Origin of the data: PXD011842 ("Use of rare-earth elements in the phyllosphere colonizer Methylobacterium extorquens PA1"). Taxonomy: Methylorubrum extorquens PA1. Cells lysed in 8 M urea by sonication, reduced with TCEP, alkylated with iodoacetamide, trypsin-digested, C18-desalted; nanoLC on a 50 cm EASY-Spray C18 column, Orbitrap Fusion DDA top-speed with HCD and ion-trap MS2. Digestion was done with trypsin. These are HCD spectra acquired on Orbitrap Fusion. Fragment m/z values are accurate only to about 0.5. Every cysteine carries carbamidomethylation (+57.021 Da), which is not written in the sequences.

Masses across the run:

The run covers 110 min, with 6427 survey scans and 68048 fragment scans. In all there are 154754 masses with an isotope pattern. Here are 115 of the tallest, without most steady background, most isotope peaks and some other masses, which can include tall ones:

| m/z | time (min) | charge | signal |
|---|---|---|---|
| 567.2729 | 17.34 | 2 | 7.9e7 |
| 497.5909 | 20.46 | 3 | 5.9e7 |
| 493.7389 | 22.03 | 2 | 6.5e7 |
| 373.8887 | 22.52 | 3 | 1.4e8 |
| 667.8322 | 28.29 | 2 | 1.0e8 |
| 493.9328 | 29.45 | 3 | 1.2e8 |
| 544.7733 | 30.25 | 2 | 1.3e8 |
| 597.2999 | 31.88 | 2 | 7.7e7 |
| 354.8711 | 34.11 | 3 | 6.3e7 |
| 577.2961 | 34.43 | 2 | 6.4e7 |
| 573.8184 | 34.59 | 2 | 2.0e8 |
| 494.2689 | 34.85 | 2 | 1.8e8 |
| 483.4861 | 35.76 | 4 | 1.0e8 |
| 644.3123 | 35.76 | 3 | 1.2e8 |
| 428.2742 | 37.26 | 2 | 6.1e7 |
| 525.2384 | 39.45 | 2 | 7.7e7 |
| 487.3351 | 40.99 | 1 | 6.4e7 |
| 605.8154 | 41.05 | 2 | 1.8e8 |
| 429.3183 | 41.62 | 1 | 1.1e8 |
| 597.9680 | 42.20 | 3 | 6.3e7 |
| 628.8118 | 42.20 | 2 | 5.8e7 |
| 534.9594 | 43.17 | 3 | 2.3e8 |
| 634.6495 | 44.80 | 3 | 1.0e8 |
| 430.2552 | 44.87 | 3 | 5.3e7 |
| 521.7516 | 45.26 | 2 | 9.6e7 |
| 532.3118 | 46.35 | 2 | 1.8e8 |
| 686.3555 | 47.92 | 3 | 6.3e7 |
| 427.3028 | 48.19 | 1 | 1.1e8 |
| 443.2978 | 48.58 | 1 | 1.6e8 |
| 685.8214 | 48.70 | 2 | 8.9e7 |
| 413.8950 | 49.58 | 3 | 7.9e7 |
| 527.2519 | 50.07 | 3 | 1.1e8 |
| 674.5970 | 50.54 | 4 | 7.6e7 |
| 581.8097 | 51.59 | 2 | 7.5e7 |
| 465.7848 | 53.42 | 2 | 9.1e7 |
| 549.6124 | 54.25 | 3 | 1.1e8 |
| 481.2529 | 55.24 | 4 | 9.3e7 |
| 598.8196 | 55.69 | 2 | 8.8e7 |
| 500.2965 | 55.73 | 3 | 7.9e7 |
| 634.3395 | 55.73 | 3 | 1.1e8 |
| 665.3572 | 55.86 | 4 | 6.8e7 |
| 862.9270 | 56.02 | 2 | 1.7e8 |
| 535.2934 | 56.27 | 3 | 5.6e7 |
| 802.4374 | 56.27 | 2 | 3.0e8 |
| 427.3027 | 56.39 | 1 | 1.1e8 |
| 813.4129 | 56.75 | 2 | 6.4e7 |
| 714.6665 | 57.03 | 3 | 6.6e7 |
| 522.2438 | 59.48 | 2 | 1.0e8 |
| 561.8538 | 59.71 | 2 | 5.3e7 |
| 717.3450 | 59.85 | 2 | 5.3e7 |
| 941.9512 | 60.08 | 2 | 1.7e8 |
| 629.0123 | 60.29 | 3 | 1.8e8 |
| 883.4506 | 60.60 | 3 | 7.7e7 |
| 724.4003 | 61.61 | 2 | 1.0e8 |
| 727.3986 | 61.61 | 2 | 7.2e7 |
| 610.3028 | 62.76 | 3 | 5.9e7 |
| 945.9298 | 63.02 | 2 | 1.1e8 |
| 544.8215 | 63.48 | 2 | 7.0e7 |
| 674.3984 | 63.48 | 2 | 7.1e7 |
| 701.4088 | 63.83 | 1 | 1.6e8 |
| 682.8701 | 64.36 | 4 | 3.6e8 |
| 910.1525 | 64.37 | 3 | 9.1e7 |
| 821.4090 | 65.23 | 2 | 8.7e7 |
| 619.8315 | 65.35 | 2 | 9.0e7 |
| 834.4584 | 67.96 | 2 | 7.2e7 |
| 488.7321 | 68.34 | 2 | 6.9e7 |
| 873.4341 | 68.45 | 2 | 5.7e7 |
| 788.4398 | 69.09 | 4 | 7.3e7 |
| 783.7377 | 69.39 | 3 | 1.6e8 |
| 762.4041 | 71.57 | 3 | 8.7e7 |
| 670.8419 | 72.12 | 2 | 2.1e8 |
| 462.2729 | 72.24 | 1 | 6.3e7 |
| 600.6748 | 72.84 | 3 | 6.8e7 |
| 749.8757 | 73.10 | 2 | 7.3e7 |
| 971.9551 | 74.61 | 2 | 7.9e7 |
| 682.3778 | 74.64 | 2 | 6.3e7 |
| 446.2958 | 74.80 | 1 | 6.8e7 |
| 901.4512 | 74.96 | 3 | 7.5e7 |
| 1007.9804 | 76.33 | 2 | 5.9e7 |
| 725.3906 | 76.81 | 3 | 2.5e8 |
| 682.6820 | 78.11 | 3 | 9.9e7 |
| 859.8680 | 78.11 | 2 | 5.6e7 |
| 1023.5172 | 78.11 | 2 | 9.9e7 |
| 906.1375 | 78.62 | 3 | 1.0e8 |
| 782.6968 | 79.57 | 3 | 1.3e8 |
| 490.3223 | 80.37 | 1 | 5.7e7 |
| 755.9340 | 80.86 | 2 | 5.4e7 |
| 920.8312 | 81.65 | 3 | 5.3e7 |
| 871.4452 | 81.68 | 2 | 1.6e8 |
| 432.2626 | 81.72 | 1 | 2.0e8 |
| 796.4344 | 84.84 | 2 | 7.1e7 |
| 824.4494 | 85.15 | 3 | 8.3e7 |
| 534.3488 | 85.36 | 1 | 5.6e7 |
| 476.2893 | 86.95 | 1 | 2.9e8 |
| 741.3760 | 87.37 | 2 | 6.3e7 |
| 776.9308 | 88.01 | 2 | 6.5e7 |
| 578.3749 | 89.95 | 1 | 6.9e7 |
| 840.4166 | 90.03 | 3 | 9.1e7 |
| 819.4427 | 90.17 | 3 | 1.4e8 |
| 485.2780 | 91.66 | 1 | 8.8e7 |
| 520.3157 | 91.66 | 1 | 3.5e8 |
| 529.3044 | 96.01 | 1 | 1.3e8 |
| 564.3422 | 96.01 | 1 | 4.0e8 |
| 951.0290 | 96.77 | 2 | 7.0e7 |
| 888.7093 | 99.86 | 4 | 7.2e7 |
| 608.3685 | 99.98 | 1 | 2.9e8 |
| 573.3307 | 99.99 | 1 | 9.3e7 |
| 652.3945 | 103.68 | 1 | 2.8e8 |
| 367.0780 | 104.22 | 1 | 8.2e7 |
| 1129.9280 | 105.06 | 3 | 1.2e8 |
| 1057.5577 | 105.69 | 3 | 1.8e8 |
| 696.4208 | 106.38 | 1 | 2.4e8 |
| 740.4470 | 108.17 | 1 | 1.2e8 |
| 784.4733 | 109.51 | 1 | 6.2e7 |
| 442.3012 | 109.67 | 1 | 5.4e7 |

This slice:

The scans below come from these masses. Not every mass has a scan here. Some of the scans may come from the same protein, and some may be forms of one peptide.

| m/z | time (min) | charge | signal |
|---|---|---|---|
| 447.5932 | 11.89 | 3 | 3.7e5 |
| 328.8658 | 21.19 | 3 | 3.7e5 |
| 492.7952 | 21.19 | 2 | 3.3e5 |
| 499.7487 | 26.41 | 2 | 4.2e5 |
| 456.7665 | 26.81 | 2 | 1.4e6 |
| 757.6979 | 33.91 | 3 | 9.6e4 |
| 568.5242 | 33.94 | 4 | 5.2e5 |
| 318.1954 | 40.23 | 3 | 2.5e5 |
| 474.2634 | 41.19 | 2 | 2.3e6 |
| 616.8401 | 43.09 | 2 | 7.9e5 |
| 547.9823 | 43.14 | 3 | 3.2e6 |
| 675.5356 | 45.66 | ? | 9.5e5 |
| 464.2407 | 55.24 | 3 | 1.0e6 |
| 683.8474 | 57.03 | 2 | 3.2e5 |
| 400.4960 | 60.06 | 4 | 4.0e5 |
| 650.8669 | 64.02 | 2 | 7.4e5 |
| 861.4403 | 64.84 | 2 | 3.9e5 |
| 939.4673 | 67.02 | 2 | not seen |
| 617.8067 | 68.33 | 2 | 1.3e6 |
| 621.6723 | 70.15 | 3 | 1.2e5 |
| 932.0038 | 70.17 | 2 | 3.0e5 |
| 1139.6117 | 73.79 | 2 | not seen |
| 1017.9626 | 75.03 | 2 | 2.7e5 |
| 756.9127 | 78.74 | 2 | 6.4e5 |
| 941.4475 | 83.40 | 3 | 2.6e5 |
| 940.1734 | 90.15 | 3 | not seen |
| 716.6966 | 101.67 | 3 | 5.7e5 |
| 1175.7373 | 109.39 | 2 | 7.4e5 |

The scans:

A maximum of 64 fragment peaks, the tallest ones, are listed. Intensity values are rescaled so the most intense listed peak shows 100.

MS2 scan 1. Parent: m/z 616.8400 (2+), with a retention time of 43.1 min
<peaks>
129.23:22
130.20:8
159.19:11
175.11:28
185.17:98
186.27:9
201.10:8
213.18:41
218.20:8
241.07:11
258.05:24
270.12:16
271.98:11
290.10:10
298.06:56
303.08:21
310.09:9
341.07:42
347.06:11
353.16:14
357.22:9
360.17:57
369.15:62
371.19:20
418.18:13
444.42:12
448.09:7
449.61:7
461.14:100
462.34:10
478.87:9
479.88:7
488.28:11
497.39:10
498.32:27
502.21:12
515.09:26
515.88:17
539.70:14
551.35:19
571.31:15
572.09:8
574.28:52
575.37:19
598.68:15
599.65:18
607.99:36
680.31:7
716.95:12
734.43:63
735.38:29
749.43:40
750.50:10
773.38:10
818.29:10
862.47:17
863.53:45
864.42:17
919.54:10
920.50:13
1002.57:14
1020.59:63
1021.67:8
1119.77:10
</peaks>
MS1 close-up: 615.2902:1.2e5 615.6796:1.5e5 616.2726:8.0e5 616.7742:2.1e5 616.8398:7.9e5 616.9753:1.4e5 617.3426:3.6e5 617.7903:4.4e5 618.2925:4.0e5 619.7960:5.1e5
Possible identities:
#1 IVGTISDVTEAK (prob. 99%)
Identified fragments: 129.23 y1-H2O, 185.17 a2, 201.10 y2-NH3, 213.18 b2, 218.20 y2, 270.12 b3, 347.06 y3, 353.16 b4-H2O, 371.19 b4, 448.09 y4, 571.31 b6, 607.99 p-H2O++, 749.43 y7, 750.50 y7 iso1, 862.47 y8, 1002.57 y10-H2O, 1020.59 y10, 1021.67 y10 iso1, 1119.77 y11

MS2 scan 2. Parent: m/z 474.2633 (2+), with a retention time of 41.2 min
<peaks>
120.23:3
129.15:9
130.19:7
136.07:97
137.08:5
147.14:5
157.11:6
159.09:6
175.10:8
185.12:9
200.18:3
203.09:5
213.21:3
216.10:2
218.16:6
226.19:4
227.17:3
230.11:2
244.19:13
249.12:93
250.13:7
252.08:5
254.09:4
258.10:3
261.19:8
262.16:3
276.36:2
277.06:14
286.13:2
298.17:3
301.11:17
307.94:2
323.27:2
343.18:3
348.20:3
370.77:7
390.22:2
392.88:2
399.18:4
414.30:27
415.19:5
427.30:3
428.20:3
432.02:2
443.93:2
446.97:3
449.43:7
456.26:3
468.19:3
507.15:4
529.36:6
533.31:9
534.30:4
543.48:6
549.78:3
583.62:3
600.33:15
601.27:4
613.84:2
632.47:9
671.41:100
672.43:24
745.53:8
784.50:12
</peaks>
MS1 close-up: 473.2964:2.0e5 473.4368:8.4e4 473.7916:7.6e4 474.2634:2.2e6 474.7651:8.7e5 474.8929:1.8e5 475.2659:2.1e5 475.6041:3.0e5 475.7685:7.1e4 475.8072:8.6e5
Possible identities:
#1 YLAADLGPK (prob. 99%)
Identified fragments: 129.15 y1-H2O, 147.14 y1, 226.19 y2-H2O, 244.19 y2, 249.12 a2, 277.06 b2, 301.11 y3 or y6++, 348.20 b3, 414.30 y4, 415.19 y4 iso1, 529.36 y5, 534.30 b5, 600.33 y6, 601.27 y6 iso1, 671.41 y7, 672.43 y7 iso1, 784.50 y8

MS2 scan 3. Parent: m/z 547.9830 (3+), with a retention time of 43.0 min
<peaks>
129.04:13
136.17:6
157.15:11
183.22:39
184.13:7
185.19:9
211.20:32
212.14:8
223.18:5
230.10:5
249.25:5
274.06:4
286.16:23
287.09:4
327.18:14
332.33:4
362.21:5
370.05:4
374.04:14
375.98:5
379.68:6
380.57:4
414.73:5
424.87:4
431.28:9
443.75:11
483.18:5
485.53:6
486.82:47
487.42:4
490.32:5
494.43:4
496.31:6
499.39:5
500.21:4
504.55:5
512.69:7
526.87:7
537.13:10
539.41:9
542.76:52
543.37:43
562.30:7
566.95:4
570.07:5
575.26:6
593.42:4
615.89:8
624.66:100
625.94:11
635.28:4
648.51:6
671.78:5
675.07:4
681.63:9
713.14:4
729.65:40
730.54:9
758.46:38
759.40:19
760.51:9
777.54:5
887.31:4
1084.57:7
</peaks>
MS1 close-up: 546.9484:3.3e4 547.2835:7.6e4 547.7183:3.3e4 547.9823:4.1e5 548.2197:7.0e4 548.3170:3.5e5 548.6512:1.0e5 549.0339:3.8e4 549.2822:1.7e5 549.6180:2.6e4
Possible identities:
#1 IAPLYPTKPVNVSSR (prob. 99%)
Identified fragments: 136.17 imm(Y), 157.15 a2 or y1-H2O, 185.19 b2, 379.68 y7++, 431.28 y4-NH3, 443.75 y8++, 486.82 y13+++, 494.43 y9++, 542.76 y10++, 562.30 y5, 624.66 y11++, 729.65 y13++, 758.46 y7, 759.40 y7 iso1, 1084.57 y10

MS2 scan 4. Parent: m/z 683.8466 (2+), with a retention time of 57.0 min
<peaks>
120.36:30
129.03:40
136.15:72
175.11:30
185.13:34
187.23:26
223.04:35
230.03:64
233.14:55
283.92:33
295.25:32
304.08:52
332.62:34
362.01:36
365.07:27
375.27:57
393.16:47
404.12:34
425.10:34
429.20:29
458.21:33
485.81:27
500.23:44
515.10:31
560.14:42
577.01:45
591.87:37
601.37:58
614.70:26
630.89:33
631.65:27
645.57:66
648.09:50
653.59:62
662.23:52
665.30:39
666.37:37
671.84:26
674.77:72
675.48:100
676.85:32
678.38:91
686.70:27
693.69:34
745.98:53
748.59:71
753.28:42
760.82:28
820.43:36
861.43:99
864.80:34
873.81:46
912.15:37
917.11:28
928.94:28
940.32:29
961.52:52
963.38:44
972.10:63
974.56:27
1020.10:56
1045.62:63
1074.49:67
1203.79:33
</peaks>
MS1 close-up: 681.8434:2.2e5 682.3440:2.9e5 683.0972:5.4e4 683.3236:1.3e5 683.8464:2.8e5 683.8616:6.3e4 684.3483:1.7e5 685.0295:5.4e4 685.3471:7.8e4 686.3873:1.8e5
Possible identities:
#1 YSAALDTVIEER (prob. 99%)
Identified fragments: 175.11 y1, 223.04 a2, 233.14 b2-H2O, 304.08 y2, 365.07 a4 or y6-H2O++, 393.16 b4, 645.57 y5, 674.77 p-H2O++, 861.43 y7, 974.56 y8, 1045.62 y9, 1203.79 y11

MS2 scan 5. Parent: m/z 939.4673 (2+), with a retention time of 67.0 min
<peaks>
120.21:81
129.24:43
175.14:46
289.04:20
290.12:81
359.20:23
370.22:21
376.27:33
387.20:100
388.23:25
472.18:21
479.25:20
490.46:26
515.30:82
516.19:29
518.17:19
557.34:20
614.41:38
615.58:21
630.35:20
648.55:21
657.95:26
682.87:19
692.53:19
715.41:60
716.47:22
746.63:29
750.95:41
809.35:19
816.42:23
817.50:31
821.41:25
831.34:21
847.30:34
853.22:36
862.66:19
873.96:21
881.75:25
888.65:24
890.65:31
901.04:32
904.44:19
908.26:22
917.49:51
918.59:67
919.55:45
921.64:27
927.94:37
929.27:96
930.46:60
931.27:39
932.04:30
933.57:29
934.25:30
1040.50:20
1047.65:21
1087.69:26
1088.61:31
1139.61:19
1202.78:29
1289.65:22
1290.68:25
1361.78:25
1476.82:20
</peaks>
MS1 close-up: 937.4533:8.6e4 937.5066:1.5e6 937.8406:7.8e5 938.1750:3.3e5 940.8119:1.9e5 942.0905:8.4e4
Possible identities:
#1 AAFLDASDGTLTTVQPDR (prob. 99%)
Identified fragments: 120.21 imm(F), 175.14 y1, 290.12 y2 or b3, 370.22 y3-NH3, 387.20 y3, 388.23 y3 iso1, 515.30 y4, 516.19 y4 iso1, 518.17 b5, 614.41 y5, 715.41 y6, 716.47 y6 iso1, 816.42 y7, 904.44 y17++, 1087.69 y10, 1289.65 y12

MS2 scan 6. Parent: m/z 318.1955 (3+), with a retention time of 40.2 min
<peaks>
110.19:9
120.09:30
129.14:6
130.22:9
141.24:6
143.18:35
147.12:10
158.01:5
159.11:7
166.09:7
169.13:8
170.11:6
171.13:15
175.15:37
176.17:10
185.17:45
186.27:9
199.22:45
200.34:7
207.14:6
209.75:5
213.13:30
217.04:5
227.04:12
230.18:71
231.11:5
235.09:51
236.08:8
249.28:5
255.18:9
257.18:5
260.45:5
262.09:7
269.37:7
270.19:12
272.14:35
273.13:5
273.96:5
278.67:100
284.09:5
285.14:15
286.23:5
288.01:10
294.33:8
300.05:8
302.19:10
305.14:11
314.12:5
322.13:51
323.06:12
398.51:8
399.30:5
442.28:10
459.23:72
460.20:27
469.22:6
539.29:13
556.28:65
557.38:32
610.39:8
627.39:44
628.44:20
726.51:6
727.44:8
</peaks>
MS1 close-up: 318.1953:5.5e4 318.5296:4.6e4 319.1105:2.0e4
Possible identities:
#1 LLVAPHFR (prob. 99%)
Identified fragments: 110.19 imm(H), 120.09 imm(F), 175.15 y1, 199.22 b4++ or a2, 227.04 b2, 230.18 y3++, 278.67 y4++, 305.14 y2-NH3, 314.12 y5++, 322.13 y2, 442.28 y3-NH3, 459.23 y3, 460.20 y3 iso1, 539.29 y4-NH3, 556.28 y4, 557.38 y4 iso1, 627.39 y5, 628.44 y5 iso1, 726.51 y6

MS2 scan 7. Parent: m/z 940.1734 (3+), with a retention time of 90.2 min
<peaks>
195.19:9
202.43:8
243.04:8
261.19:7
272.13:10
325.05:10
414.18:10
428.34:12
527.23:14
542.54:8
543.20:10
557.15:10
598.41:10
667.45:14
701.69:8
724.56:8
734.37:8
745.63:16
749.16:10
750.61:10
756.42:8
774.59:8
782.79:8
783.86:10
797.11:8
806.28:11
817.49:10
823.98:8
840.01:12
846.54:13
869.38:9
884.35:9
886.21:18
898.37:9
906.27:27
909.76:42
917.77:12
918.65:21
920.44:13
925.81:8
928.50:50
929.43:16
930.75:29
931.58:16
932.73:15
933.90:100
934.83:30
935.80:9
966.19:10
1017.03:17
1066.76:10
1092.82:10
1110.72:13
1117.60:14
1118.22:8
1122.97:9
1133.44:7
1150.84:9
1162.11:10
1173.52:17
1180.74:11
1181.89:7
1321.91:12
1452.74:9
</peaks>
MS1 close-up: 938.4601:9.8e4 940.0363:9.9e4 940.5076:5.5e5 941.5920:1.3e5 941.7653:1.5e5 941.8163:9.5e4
Possible identities:
#1 SLAALEPDESGALPMGVLLNEKPTLPR (prob. 90%)
Identified fragments: 272.13 y2 or b3, 667.45 b14-H2O++, 734.37 y13++, 745.63 y21+++, 1117.60 y21++, 1180.74 y10, 1181.89 y10 iso1

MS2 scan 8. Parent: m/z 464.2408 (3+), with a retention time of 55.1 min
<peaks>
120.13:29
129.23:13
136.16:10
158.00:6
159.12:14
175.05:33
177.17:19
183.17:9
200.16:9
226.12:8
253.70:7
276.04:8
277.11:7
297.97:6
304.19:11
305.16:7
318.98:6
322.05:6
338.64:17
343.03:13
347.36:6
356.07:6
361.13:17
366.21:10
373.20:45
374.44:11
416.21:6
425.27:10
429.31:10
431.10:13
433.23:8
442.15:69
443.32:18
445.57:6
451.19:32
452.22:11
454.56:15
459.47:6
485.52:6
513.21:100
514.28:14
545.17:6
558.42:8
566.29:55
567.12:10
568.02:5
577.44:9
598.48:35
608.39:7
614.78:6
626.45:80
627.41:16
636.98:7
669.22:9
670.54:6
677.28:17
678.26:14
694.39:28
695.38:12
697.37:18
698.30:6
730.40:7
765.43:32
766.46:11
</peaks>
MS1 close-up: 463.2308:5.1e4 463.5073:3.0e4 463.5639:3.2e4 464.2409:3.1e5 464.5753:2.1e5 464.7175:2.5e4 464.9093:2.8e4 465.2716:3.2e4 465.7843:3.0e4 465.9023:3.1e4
Possible identities:
#1 RGLDALAQDFER (prob. 99%)
Identified fragments: 120.13 imm(F), 129.23 a1, 175.05 y1, 226.12 y3++, 304.19 y2, 425.27 b4-NH3, 433.23 y3-H2O, 442.15 b4, 443.32 b4 iso1, 451.19 y3, 452.22 y3 iso1, 513.21 b5, 514.28 b5 iso1, 566.29 y4, 567.12 y4 iso1, 626.45 b6, 627.41 b6 iso1, 677.28 y5-NH3, 694.39 y5, 695.38 y5 iso1, 697.37 b7, 698.30 b7 iso1, 765.43 y6, 766.46 y6 iso1

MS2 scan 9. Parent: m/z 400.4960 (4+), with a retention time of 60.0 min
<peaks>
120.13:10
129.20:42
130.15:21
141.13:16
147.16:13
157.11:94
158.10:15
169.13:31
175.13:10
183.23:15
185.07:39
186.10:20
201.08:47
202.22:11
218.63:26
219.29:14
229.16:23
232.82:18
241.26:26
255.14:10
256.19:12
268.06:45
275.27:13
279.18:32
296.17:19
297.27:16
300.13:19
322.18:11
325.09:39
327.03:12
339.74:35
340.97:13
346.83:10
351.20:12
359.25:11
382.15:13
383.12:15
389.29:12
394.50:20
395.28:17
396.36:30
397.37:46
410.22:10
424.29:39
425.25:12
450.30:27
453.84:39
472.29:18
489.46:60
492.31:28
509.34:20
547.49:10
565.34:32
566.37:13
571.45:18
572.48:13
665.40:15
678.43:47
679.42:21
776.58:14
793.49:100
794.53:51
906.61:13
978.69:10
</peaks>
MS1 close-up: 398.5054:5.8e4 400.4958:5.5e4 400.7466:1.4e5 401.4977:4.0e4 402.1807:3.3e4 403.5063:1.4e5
Possible identities:
#1 LKPAVIALDIDRFK (prob. 99%)
Identified fragments: 120.13 imm(F), 129.20 y1-H2O, 147.16 y1, 339.74 y5++, 396.36 p-H2O++++, 397.37 y10+++ or y6++, 410.22 b4, 450.30 y3, 453.84 y7++, 489.46 y8++, 492.31 b5-NH3, 509.34 b5, 565.34 y4, 566.37 y4 iso1, 678.43 y5, 793.49 y6, 794.53 y6 iso1, 906.61 y7

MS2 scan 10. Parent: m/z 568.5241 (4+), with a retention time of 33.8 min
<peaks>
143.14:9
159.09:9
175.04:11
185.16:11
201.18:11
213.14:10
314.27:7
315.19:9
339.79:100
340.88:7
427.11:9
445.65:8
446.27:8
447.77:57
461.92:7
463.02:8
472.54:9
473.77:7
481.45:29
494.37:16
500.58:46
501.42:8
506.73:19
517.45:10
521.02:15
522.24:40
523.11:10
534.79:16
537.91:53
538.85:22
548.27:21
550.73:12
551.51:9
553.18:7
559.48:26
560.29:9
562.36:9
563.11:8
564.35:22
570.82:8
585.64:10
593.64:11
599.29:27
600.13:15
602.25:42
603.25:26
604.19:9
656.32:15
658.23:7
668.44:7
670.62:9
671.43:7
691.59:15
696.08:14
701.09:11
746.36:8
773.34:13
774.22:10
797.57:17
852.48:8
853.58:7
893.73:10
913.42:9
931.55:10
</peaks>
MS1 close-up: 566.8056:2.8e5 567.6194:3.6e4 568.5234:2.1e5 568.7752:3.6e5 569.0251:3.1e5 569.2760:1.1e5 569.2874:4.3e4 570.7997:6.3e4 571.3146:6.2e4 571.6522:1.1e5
Possible identities:
#1 ADAERDDGTHEIAPDLAYRR (prob. 99%)
Identified fragments: 159.09 a2, 175.04 y1, 314.27 y2-NH3, 339.79 y5++, 445.65 y7++, 447.77 y11+++, 481.45 y8++ or y12+++, 494.37 y3, 500.58 y13+++, 534.79 b10++, 537.91 y9++, 548.27 y4-NH3, 564.35 p-H2O++++, 599.29 b11++, 602.25 y10++, 658.23 b6, 691.59 b13++, 773.34 b7, 797.57 b15++, 913.42 b9-H2O, 931.55 b9

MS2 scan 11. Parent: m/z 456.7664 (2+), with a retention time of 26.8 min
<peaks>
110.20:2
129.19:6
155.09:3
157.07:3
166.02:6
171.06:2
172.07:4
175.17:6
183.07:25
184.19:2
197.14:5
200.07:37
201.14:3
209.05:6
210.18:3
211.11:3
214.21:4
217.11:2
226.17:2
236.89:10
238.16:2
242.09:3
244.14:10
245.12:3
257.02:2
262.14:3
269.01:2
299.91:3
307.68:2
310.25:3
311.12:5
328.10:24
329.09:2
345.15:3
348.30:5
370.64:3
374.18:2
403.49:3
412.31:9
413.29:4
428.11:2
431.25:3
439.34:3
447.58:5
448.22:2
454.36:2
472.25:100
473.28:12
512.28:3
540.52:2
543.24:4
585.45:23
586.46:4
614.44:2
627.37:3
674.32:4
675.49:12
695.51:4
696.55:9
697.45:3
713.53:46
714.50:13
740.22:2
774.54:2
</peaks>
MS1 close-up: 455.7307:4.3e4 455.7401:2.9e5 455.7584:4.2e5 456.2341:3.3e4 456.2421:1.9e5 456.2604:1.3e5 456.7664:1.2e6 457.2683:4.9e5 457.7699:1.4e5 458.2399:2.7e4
Possible identities:
#1 AQQIPISR (prob. 99%)
Identified fragments: 157.07 y1-H2O, 172.07 a2, 175.17 y1, 183.07 b2-NH3, 200.07 b2, 236.89 y4++, 244.14 y2-H2O, 262.14 y2, 310.25 b3-H2O, 311.12 b3-NH3, 328.10 b3, 412.31 y7-H2O++, 454.36 y4-H2O, 472.25 y4, 473.28 y4 iso1, 585.45 y5, 586.46 y5 iso1, 695.51 y6-H2O, 696.55 y6-NH3, 697.45 y6-NH3 iso1, 713.53 y6, 714.50 y6 iso1

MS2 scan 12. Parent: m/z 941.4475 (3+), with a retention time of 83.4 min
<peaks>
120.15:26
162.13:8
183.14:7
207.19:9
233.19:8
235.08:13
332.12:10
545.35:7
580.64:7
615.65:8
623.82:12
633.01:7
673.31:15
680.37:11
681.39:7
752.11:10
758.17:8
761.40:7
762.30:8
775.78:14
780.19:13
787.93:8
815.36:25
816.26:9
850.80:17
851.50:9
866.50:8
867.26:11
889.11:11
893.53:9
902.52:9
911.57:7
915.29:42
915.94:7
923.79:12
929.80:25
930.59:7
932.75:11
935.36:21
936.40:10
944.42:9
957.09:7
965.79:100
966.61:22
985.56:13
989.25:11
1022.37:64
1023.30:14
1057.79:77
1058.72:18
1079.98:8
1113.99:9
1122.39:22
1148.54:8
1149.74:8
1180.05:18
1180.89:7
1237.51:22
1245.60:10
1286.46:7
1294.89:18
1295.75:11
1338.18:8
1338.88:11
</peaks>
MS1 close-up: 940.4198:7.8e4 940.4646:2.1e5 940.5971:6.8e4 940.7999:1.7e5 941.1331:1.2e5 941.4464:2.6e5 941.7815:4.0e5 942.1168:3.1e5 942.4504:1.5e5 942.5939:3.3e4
Possible identities:
#1 FSDDDEALTEANRLPYGLAAYAYTR (prob. 99%)
Identified fragments: 120.15 imm(F), 207.19 a2, 233.19 b4++, 235.08 b2, 332.12 b3-H2O, 673.31 y5, 758.17 y13++, 762.30 b7-H2O, 780.19 b7, 815.36 y7, 816.26 y7 iso1, 850.80 y15++, 915.29 y16++, 965.79 y17++, 985.56 y9, 1022.37 y18++, 1057.79 y19++, 1122.39 y20++, 1148.54 y10, 1180.05 y21++, 1237.51 y22++, 1245.60 y11, 1294.89 y23++, 1338.18 y24++

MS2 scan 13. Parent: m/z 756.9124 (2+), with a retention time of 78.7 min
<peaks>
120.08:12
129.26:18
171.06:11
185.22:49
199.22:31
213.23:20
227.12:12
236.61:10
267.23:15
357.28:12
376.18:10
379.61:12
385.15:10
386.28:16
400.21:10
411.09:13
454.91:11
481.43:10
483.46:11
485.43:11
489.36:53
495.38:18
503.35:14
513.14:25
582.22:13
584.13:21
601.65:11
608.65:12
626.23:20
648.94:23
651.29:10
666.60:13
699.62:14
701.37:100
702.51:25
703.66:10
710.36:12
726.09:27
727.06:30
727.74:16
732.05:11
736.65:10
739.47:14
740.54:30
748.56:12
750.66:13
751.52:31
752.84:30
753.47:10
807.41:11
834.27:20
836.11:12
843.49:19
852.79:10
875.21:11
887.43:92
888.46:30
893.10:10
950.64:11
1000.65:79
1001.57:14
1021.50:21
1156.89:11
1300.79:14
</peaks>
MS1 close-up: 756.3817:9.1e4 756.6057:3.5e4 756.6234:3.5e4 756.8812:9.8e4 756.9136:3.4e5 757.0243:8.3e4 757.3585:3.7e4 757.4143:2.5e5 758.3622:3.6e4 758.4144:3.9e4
Possible identities:
#1 LVGSGVIWPDLGGSR (prob. 99%)
Identified fragments: 185.22 a2, 213.23 b2, 357.28 b4, 376.18 y4, 386.28 a5, 485.43 a6, 489.36 y5, 495.38 b6-H2O, 513.14 b6, 626.23 b7, 701.37 y7, 702.51 y7 iso1, 887.43 y8, 888.46 y8 iso1, 1000.65 y9, 1001.57 y9 iso1, 1300.79 y13

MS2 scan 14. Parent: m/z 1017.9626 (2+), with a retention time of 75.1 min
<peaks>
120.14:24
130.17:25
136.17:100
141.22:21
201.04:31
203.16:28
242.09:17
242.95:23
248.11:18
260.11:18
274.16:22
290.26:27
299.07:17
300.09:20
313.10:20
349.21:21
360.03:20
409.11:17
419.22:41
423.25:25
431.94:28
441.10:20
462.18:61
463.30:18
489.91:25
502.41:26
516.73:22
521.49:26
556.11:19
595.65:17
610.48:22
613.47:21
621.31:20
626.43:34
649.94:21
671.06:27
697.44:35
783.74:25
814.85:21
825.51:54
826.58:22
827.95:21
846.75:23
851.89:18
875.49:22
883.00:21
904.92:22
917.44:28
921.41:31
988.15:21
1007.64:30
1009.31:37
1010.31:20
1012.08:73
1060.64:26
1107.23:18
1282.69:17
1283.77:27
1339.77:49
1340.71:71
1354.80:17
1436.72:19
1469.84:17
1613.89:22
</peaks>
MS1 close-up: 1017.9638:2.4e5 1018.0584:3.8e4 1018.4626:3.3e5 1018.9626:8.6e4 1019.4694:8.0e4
Possible identities:
#1 DSGYGSEGGSEAIEAYLTTK (prob. 99%)
Identified fragments: 130.17 y1-NH3, 136.17 imm(Y), 203.16 b2, 242.09 b3-H2O, 248.11 y2, 260.11 b3, 349.21 y3, 423.25 b4, 462.18 y4 or b5-H2O, 613.47 y11++, 825.51 y7, 826.58 y7 iso1, 1009.31 p-H2O++, 1282.69 y12, 1339.77 y13

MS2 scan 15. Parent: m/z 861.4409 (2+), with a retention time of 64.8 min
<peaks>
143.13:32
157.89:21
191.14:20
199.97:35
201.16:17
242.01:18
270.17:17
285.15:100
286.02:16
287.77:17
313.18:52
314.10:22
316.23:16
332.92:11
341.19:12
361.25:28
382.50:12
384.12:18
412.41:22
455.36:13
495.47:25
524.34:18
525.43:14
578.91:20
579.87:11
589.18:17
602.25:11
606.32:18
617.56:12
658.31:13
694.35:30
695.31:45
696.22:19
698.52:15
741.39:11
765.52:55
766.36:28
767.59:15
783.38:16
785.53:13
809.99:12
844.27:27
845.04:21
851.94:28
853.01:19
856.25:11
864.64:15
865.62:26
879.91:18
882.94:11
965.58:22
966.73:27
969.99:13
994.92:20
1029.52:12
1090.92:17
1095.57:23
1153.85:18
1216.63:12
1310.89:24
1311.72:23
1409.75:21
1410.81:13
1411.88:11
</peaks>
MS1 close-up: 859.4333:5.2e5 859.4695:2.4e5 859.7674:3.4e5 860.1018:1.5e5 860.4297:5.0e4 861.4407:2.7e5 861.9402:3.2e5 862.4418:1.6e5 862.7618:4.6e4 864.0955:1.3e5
Possible identities:
#1 AAGIVTDETVAGLYGER (prob. 99%)
Identified fragments: 143.13 b2, 199.97 b3, 285.15 a4, 313.18 b4, 361.25 y3, 412.41 b5, 495.47 b6-H2O, 524.34 y4, 694.35 y6, 765.52 y7, 766.36 y7 iso1, 864.64 y8, 965.58 y9, 1310.89 y12, 1311.72 y12 iso1, 1409.75 y13, 1410.81 y13 iso1

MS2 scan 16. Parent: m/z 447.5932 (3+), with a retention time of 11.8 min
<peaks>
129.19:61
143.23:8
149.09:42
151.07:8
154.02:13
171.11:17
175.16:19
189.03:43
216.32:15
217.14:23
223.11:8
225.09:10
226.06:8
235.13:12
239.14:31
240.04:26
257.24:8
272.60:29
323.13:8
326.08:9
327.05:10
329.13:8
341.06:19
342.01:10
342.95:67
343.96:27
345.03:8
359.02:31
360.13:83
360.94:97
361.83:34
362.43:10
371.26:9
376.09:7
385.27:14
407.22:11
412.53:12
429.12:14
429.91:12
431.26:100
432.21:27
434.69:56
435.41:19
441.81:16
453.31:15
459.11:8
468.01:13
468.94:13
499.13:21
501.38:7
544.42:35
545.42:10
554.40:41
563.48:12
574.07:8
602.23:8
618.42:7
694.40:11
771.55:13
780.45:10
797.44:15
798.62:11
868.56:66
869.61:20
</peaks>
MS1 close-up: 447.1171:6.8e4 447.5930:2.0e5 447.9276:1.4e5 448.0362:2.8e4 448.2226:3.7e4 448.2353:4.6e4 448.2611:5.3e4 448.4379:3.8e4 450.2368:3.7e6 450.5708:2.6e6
Possible identities:
#1 SEQKPGGLLAGKR (prob. 99%)
Identified fragments: 175.16 y1, 189.03 a2, 216.32 y4++, 217.14 b2, 239.14 y7+++, 342.95 b7++, 360.13 y3, 431.26 y4, 432.21 y4 iso1, 434.69 y9++, 441.81 p-H2O+++, 499.13 y10++, 544.42 y5, 545.42 y5 iso1, 618.42 y12-H2O++, 771.55 y8, 797.44 b8, 868.56 y9, 869.61 y9 iso1

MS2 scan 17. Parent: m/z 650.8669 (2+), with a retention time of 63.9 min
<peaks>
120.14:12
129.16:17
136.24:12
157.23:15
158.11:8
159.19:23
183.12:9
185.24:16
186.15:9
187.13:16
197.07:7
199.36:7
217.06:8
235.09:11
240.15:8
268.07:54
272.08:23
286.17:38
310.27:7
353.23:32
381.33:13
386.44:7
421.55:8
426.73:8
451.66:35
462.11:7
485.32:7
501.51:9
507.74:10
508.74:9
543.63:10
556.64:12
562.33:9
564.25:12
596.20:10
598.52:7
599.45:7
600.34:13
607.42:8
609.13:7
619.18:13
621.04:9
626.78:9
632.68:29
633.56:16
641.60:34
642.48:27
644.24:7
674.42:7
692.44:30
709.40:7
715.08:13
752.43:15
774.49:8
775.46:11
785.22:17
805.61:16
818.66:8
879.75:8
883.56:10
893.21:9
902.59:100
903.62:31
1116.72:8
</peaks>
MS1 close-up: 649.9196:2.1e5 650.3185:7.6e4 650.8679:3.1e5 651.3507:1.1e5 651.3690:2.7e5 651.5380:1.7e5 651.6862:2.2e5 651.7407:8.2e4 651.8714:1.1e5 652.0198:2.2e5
Possible identities:
#1 LATLPIGAYEPR (prob. 99%)
Identified fragments: 136.24 imm(Y), 157.23 a2 or y1-H2O, 185.24 b2, 268.07 b3-H2O, 272.08 y2, 286.17 b3, 381.33 b4-H2O, 451.66 y8++, 564.25 y4, 641.60 p-H2O++, 674.42 y6-H2O, 692.44 y6, 805.61 y7, 902.59 y8, 903.62 y8 iso1, 1116.72 y10

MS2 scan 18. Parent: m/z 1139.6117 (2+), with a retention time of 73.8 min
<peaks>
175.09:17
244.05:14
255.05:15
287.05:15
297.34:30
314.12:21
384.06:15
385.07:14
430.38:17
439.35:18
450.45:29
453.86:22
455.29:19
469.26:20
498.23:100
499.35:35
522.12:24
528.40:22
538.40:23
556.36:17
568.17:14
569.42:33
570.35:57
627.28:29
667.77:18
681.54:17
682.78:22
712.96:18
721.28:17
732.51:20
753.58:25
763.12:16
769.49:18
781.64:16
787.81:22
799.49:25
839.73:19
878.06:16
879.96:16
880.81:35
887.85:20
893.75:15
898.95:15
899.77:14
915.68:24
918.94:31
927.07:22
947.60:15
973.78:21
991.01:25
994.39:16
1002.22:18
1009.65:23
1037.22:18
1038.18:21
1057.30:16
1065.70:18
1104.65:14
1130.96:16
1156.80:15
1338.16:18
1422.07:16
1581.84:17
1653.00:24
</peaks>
Possible identities:
#1 AATAQLAAAGDAGGSGPGTALAPLIR (prob. 90%)
Identified fragments: 175.09 y1, 244.05 b3, 297.34 b4-H2O, 498.23 y4, 499.35 y4 iso1, 528.40 a6, 538.40 b6-H2O, 556.36 b6, 569.42 y5, 627.28 b7, 681.54 b8-NH3, 753.58 y7, 769.49 b9, 918.94 y21++, 994.39 b12-H2O, 1065.70 y11, 1130.96 p-H2O++

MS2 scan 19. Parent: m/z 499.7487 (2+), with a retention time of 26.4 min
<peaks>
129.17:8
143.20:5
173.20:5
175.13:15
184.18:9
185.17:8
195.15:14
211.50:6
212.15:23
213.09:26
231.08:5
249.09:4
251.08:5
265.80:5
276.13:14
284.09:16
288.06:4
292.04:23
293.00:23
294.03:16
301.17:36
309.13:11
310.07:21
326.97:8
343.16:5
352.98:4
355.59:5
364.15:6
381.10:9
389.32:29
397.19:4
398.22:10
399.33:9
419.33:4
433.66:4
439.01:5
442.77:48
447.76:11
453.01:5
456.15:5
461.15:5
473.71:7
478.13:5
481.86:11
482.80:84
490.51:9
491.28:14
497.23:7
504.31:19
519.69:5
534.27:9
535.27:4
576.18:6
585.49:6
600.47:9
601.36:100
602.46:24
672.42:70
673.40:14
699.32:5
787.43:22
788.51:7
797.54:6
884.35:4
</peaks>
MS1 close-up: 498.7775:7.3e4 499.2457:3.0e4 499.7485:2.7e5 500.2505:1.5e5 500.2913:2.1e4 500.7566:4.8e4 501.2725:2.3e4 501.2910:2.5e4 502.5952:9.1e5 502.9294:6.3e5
Possible identities:
#1 NPDAPDITR (prob. 99%)
Identified fragments: 175.13 y1, 184.18 a2, 195.15 b2-NH3, 212.15 b2, 276.13 y2, 301.17 y5++, 309.13 b3-H2O, 310.07 b3-NH3, 381.10 b4-NH3, 389.32 y3, 398.22 b4, 442.77 y8++, 504.31 y4, 601.36 y5, 602.46 y5 iso1, 672.42 y6, 673.40 y6 iso1, 787.43 y7, 788.51 y7 iso1

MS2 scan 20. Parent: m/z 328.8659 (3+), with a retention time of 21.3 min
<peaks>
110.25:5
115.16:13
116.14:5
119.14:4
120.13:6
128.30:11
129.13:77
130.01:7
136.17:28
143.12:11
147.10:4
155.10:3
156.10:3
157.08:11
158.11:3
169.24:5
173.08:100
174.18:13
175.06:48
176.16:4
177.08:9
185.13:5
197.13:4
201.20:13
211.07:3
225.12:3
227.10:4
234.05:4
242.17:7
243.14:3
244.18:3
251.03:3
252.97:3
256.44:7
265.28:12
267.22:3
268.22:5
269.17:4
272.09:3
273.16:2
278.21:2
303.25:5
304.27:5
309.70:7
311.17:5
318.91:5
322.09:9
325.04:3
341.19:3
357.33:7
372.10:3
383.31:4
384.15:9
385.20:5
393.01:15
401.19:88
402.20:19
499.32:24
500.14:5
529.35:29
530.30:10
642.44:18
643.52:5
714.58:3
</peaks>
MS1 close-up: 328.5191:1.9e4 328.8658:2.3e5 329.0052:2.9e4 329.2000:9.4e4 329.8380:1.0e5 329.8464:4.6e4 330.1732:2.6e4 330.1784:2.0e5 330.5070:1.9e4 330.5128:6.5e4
Possible identities:
#1 SLAALKPER (prob. 99%)
Identified fragments: 157.08 y1-H2O, 173.08 a2, 175.06 y1, 201.20 b2, 244.18 a3, 265.28 y4++, 304.27 y2, 322.09 y5++, 357.33 y6++, 393.01 y7++, 401.19 y3, 402.20 y3 iso1, 529.35 y4, 530.30 y4 iso1, 642.44 y5, 643.52 y5 iso1

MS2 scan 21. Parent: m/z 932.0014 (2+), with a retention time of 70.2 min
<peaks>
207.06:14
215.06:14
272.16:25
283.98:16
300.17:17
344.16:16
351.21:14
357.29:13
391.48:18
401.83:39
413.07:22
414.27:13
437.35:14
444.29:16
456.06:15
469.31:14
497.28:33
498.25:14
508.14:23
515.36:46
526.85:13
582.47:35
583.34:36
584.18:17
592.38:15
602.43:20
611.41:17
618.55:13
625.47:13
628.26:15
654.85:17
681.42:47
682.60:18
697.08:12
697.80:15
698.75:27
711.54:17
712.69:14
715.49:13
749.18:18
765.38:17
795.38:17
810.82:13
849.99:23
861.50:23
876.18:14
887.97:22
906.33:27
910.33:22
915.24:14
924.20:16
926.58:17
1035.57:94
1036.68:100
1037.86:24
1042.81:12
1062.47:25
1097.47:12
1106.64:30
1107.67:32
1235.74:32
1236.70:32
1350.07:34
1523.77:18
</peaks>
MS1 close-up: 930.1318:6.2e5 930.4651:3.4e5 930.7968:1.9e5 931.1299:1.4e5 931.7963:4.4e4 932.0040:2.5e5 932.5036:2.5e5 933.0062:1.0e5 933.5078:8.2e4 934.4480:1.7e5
Possible identities:
#1 SGVTGLIEAPAADVPVNPR (prob. 99%)
Identified fragments: 272.16 y2, 497.28 b6-H2O, 498.25 b6-H2O iso1, 515.36 b6, 582.47 y5, 611.41 b7-NH3, 618.55 y12++, 628.26 b7, 681.42 y6, 682.60 y6 iso1, 1035.57 y10, 1106.64 y11, 1235.74 y12

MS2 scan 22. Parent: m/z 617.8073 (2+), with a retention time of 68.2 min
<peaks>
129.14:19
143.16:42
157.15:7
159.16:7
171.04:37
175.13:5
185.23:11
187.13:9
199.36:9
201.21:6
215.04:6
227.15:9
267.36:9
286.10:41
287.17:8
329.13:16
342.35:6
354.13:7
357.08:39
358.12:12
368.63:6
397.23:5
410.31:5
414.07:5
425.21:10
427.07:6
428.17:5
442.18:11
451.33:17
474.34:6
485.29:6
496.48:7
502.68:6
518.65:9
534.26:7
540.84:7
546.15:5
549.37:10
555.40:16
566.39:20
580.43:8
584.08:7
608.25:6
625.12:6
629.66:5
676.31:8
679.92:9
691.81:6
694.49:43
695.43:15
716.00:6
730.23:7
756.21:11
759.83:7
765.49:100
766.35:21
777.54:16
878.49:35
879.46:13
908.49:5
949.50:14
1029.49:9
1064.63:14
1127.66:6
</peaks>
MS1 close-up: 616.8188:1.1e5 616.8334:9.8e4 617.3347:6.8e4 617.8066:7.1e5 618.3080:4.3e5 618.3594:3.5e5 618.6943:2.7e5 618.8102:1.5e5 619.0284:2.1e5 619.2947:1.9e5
Against scan 8, this peptide measures about 156.10 Da lighter. Shared peaks include scan 8's y1, y3, y4, y5 and y6. Shifted by that mass: scan 8's b4 to 286.10 (b3 here), b5 to 357.08 (b4 here).
Possible identities:
#1 GLDALAQDFER (prob. 99%)
Identified fragments: 143.16 a2, 157.15 y1-H2O, 171.04 b2, 175.13 y1, 286.10 b3, 329.13 a4, 357.08 b4, 358.12 b4 iso1, 451.33 y3, 549.37 y4-NH3, 566.39 y4, 676.31 y5-H2O, 694.49 y5, 695.43 y5 iso1, 765.49 y6, 878.49 y7, 879.46 y7 iso1, 949.50 y8, 1064.63 y9

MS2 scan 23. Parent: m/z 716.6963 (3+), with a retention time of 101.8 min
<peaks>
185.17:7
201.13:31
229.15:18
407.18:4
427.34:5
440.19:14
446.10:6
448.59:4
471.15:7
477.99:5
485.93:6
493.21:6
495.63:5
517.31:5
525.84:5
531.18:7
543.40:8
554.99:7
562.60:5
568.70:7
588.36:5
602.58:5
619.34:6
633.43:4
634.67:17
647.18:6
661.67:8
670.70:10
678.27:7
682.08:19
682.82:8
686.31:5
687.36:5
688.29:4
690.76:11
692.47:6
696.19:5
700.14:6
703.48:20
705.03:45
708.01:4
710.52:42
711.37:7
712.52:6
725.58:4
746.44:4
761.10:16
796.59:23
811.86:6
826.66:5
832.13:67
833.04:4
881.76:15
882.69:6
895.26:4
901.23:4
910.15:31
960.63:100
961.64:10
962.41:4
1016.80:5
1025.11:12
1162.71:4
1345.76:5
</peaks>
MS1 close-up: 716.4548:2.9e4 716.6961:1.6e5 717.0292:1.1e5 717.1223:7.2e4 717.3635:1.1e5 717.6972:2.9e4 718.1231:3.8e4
Possible identities:
#1 VETGVAADIIEWFAEEGRR (prob. 99%)
Identified fragments: 201.13 a2, 229.15 b2, 517.31 y4, 634.67 y17-H2O+++ or b12-NH3++, 703.48 y11++, 710.52 p-H2O+++, 761.10 y12++, 796.59 y13++, 832.13 y14++, 881.76 y15++, 910.15 y16++, 960.63 y17++, 1025.11 y18++

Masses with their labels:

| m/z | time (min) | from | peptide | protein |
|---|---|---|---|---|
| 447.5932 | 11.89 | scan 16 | SEQKPGGLLAGKR | Enoyl-[acyl-carrier-protein] reductase [NADH] (B7KQ42) |
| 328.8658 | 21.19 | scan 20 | SLAALKPER | MBL fold metallo-hydrolase (A0A1S1P725) |
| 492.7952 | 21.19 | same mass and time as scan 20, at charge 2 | SLAALKPER | MBL fold metallo-hydrolase (A0A1S1P725) |
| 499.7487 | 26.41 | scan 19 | NPDAPDITR | Enoyl-[acyl-carrier-protein] reductase [NADH] (B7KQ42) |
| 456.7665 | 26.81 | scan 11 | AQQIPISR | MBL fold metallo-hydrolase (A0A1S1P725) |
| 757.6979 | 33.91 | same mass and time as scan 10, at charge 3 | ADAERDDGTHEIAPDLAYRR | MBL fold metallo-hydrolase (A0A1S1P725) |
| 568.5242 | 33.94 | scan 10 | ADAERDDGTHEIAPDLAYRR | MBL fold metallo-hydrolase (A0A1S1P725) |
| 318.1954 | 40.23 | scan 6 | LLVAPHFR | Diguanylate cyclase (GGDEF domain)/phosphodiesterase (EAL domain) with PAS/PAC and GAF sensor domains (A0A2N9ATH2) |
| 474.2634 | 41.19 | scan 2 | YLAADLGPK | Enoyl-[acyl-carrier-protein] reductase [NADH] (B7KQ42) |
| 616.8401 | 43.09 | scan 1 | IVGTISDVTEAK | Diguanylate cyclase (GGDEF domain)/phosphodiesterase (EAL domain) with PAS/PAC and GAF sensor domains (A0A2N9ATH2) |
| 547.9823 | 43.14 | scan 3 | IAPLYPTKPVNVSSR | MBL fold metallo-hydrolase (A0A1S1P725) |
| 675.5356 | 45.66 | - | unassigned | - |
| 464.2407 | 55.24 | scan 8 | RGLDALAQDFER | MBL fold metallo-hydrolase (A0A1S1P725) |
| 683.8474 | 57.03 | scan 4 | YSAALDTVIEER | Diguanylate cyclase (GGDEF domain)/phosphodiesterase (EAL domain) with PAS/PAC and GAF sensor domains (A0A2N9ATH2) |
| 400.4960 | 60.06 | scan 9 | LKPAVIALDIDRFK | Diguanylate cyclase (GGDEF domain)/phosphodiesterase (EAL domain) with PAS/PAC and GAF sensor domains (A0A2N9ATH2) |
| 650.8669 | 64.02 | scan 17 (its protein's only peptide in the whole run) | LATLPIGAYEPR | MBL fold metallo-hydrolase (A0AAX3WGL1) (rests on one peptide) |
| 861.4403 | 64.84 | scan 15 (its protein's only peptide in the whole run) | AAGIVTDETVAGLYGER | aroK (rests on one peptide) |
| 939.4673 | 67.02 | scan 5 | AAFLDASDGTLTTVQPDR | Cyclic di-GMP-binding protein (B7KST1) |
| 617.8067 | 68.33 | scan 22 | GLDALAQDFER | MBL fold metallo-hydrolase (A0A1S1P725) |
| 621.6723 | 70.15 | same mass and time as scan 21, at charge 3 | SGVTGLIEAPAADVPVNPR | Cyclic di-GMP-binding protein (B7KST1) |
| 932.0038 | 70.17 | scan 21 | SGVTGLIEAPAADVPVNPR | Cyclic di-GMP-binding protein (B7KST1) |
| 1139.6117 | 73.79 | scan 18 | AATAQLAAAGDAGGSGPGTALAPLIR | Cyclic di-GMP-binding protein (B7KST1) |
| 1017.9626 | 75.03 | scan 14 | DSGYGSEGGSEAIEAYLTTK | NAD-dependent succinate-semialdehyde dehydrogenase (A0AAX3WCX7) |
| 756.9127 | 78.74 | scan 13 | LVGSGVIWPDLGGSR | Diguanylate cyclase (GGDEF domain)/phosphodiesterase (EAL domain) with PAS/PAC and GAF sensor domains (A0A2N9ATH2) |
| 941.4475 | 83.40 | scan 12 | FSDDDEALTEANRLPYGLAAYAYTR | NAD-dependent succinate-semialdehyde dehydrogenase (A0AAX3WCX7) |
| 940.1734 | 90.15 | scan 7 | SLAALEPDESGALPMGVLLNEKPTLPR | Cyclic di-GMP-binding protein (B7KST1) |
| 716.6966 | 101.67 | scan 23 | VETGVAADIIEWFAEEGRR | NAD-dependent succinate-semialdehyde dehydrogenase (A0AAX3WCX7) |
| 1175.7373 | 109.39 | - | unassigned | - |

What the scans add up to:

- Scans 1, 4, 6, 9 and 13: 5 peptides of Diguanylate cyclase (GGDEF domain)/phosphodiesterase (EAL domain) with PAS/PAC and GAF sensor domains (TK0001_3898, A0A2N9ATH2, Methylorubrum extorquens). These scans cover residues 213-235, 574-585, 622-633 and 674-687 of its 1082 residues.
- Scans 2, 16 and 19: 3 peptides of Enoyl-[acyl-carrier-protein] reductase [NADH] (Mchl_4661, B7KQ42, Methylorubrum extorquens). These scans cover residues 2-14, 178-186 and 264-272 of its 275 residues.
- Scans 3, 8, 10, 11, 20 and 22: 6 peptides of MBL fold metallo-hydrolase (BK022_08955, A0A1S1P725, Methylorubrum extorquens). These scans cover residues 2-9, 18-37, 142-156, 239-247 and 263-274 of its 299 residues.
- Scans 5, 7, 18 and 21: 4 peptides of Cyclic di-GMP-binding protein (Mchl_1568, B7KST1, Methylorubrum extorquens). These scans cover residues 246-272, 358-383, 740-758 and 807-824 of its 880 residues.
- Scans 12, 14 and 23: 3 peptides of NAD-dependent succinate-semialdehyde dehydrogenase (KEC54_23575, A0AAX3WCX7, Methylorubrum extorquens). These scans cover residues 101-119, 391-415 and 451-470 of its 477 residues.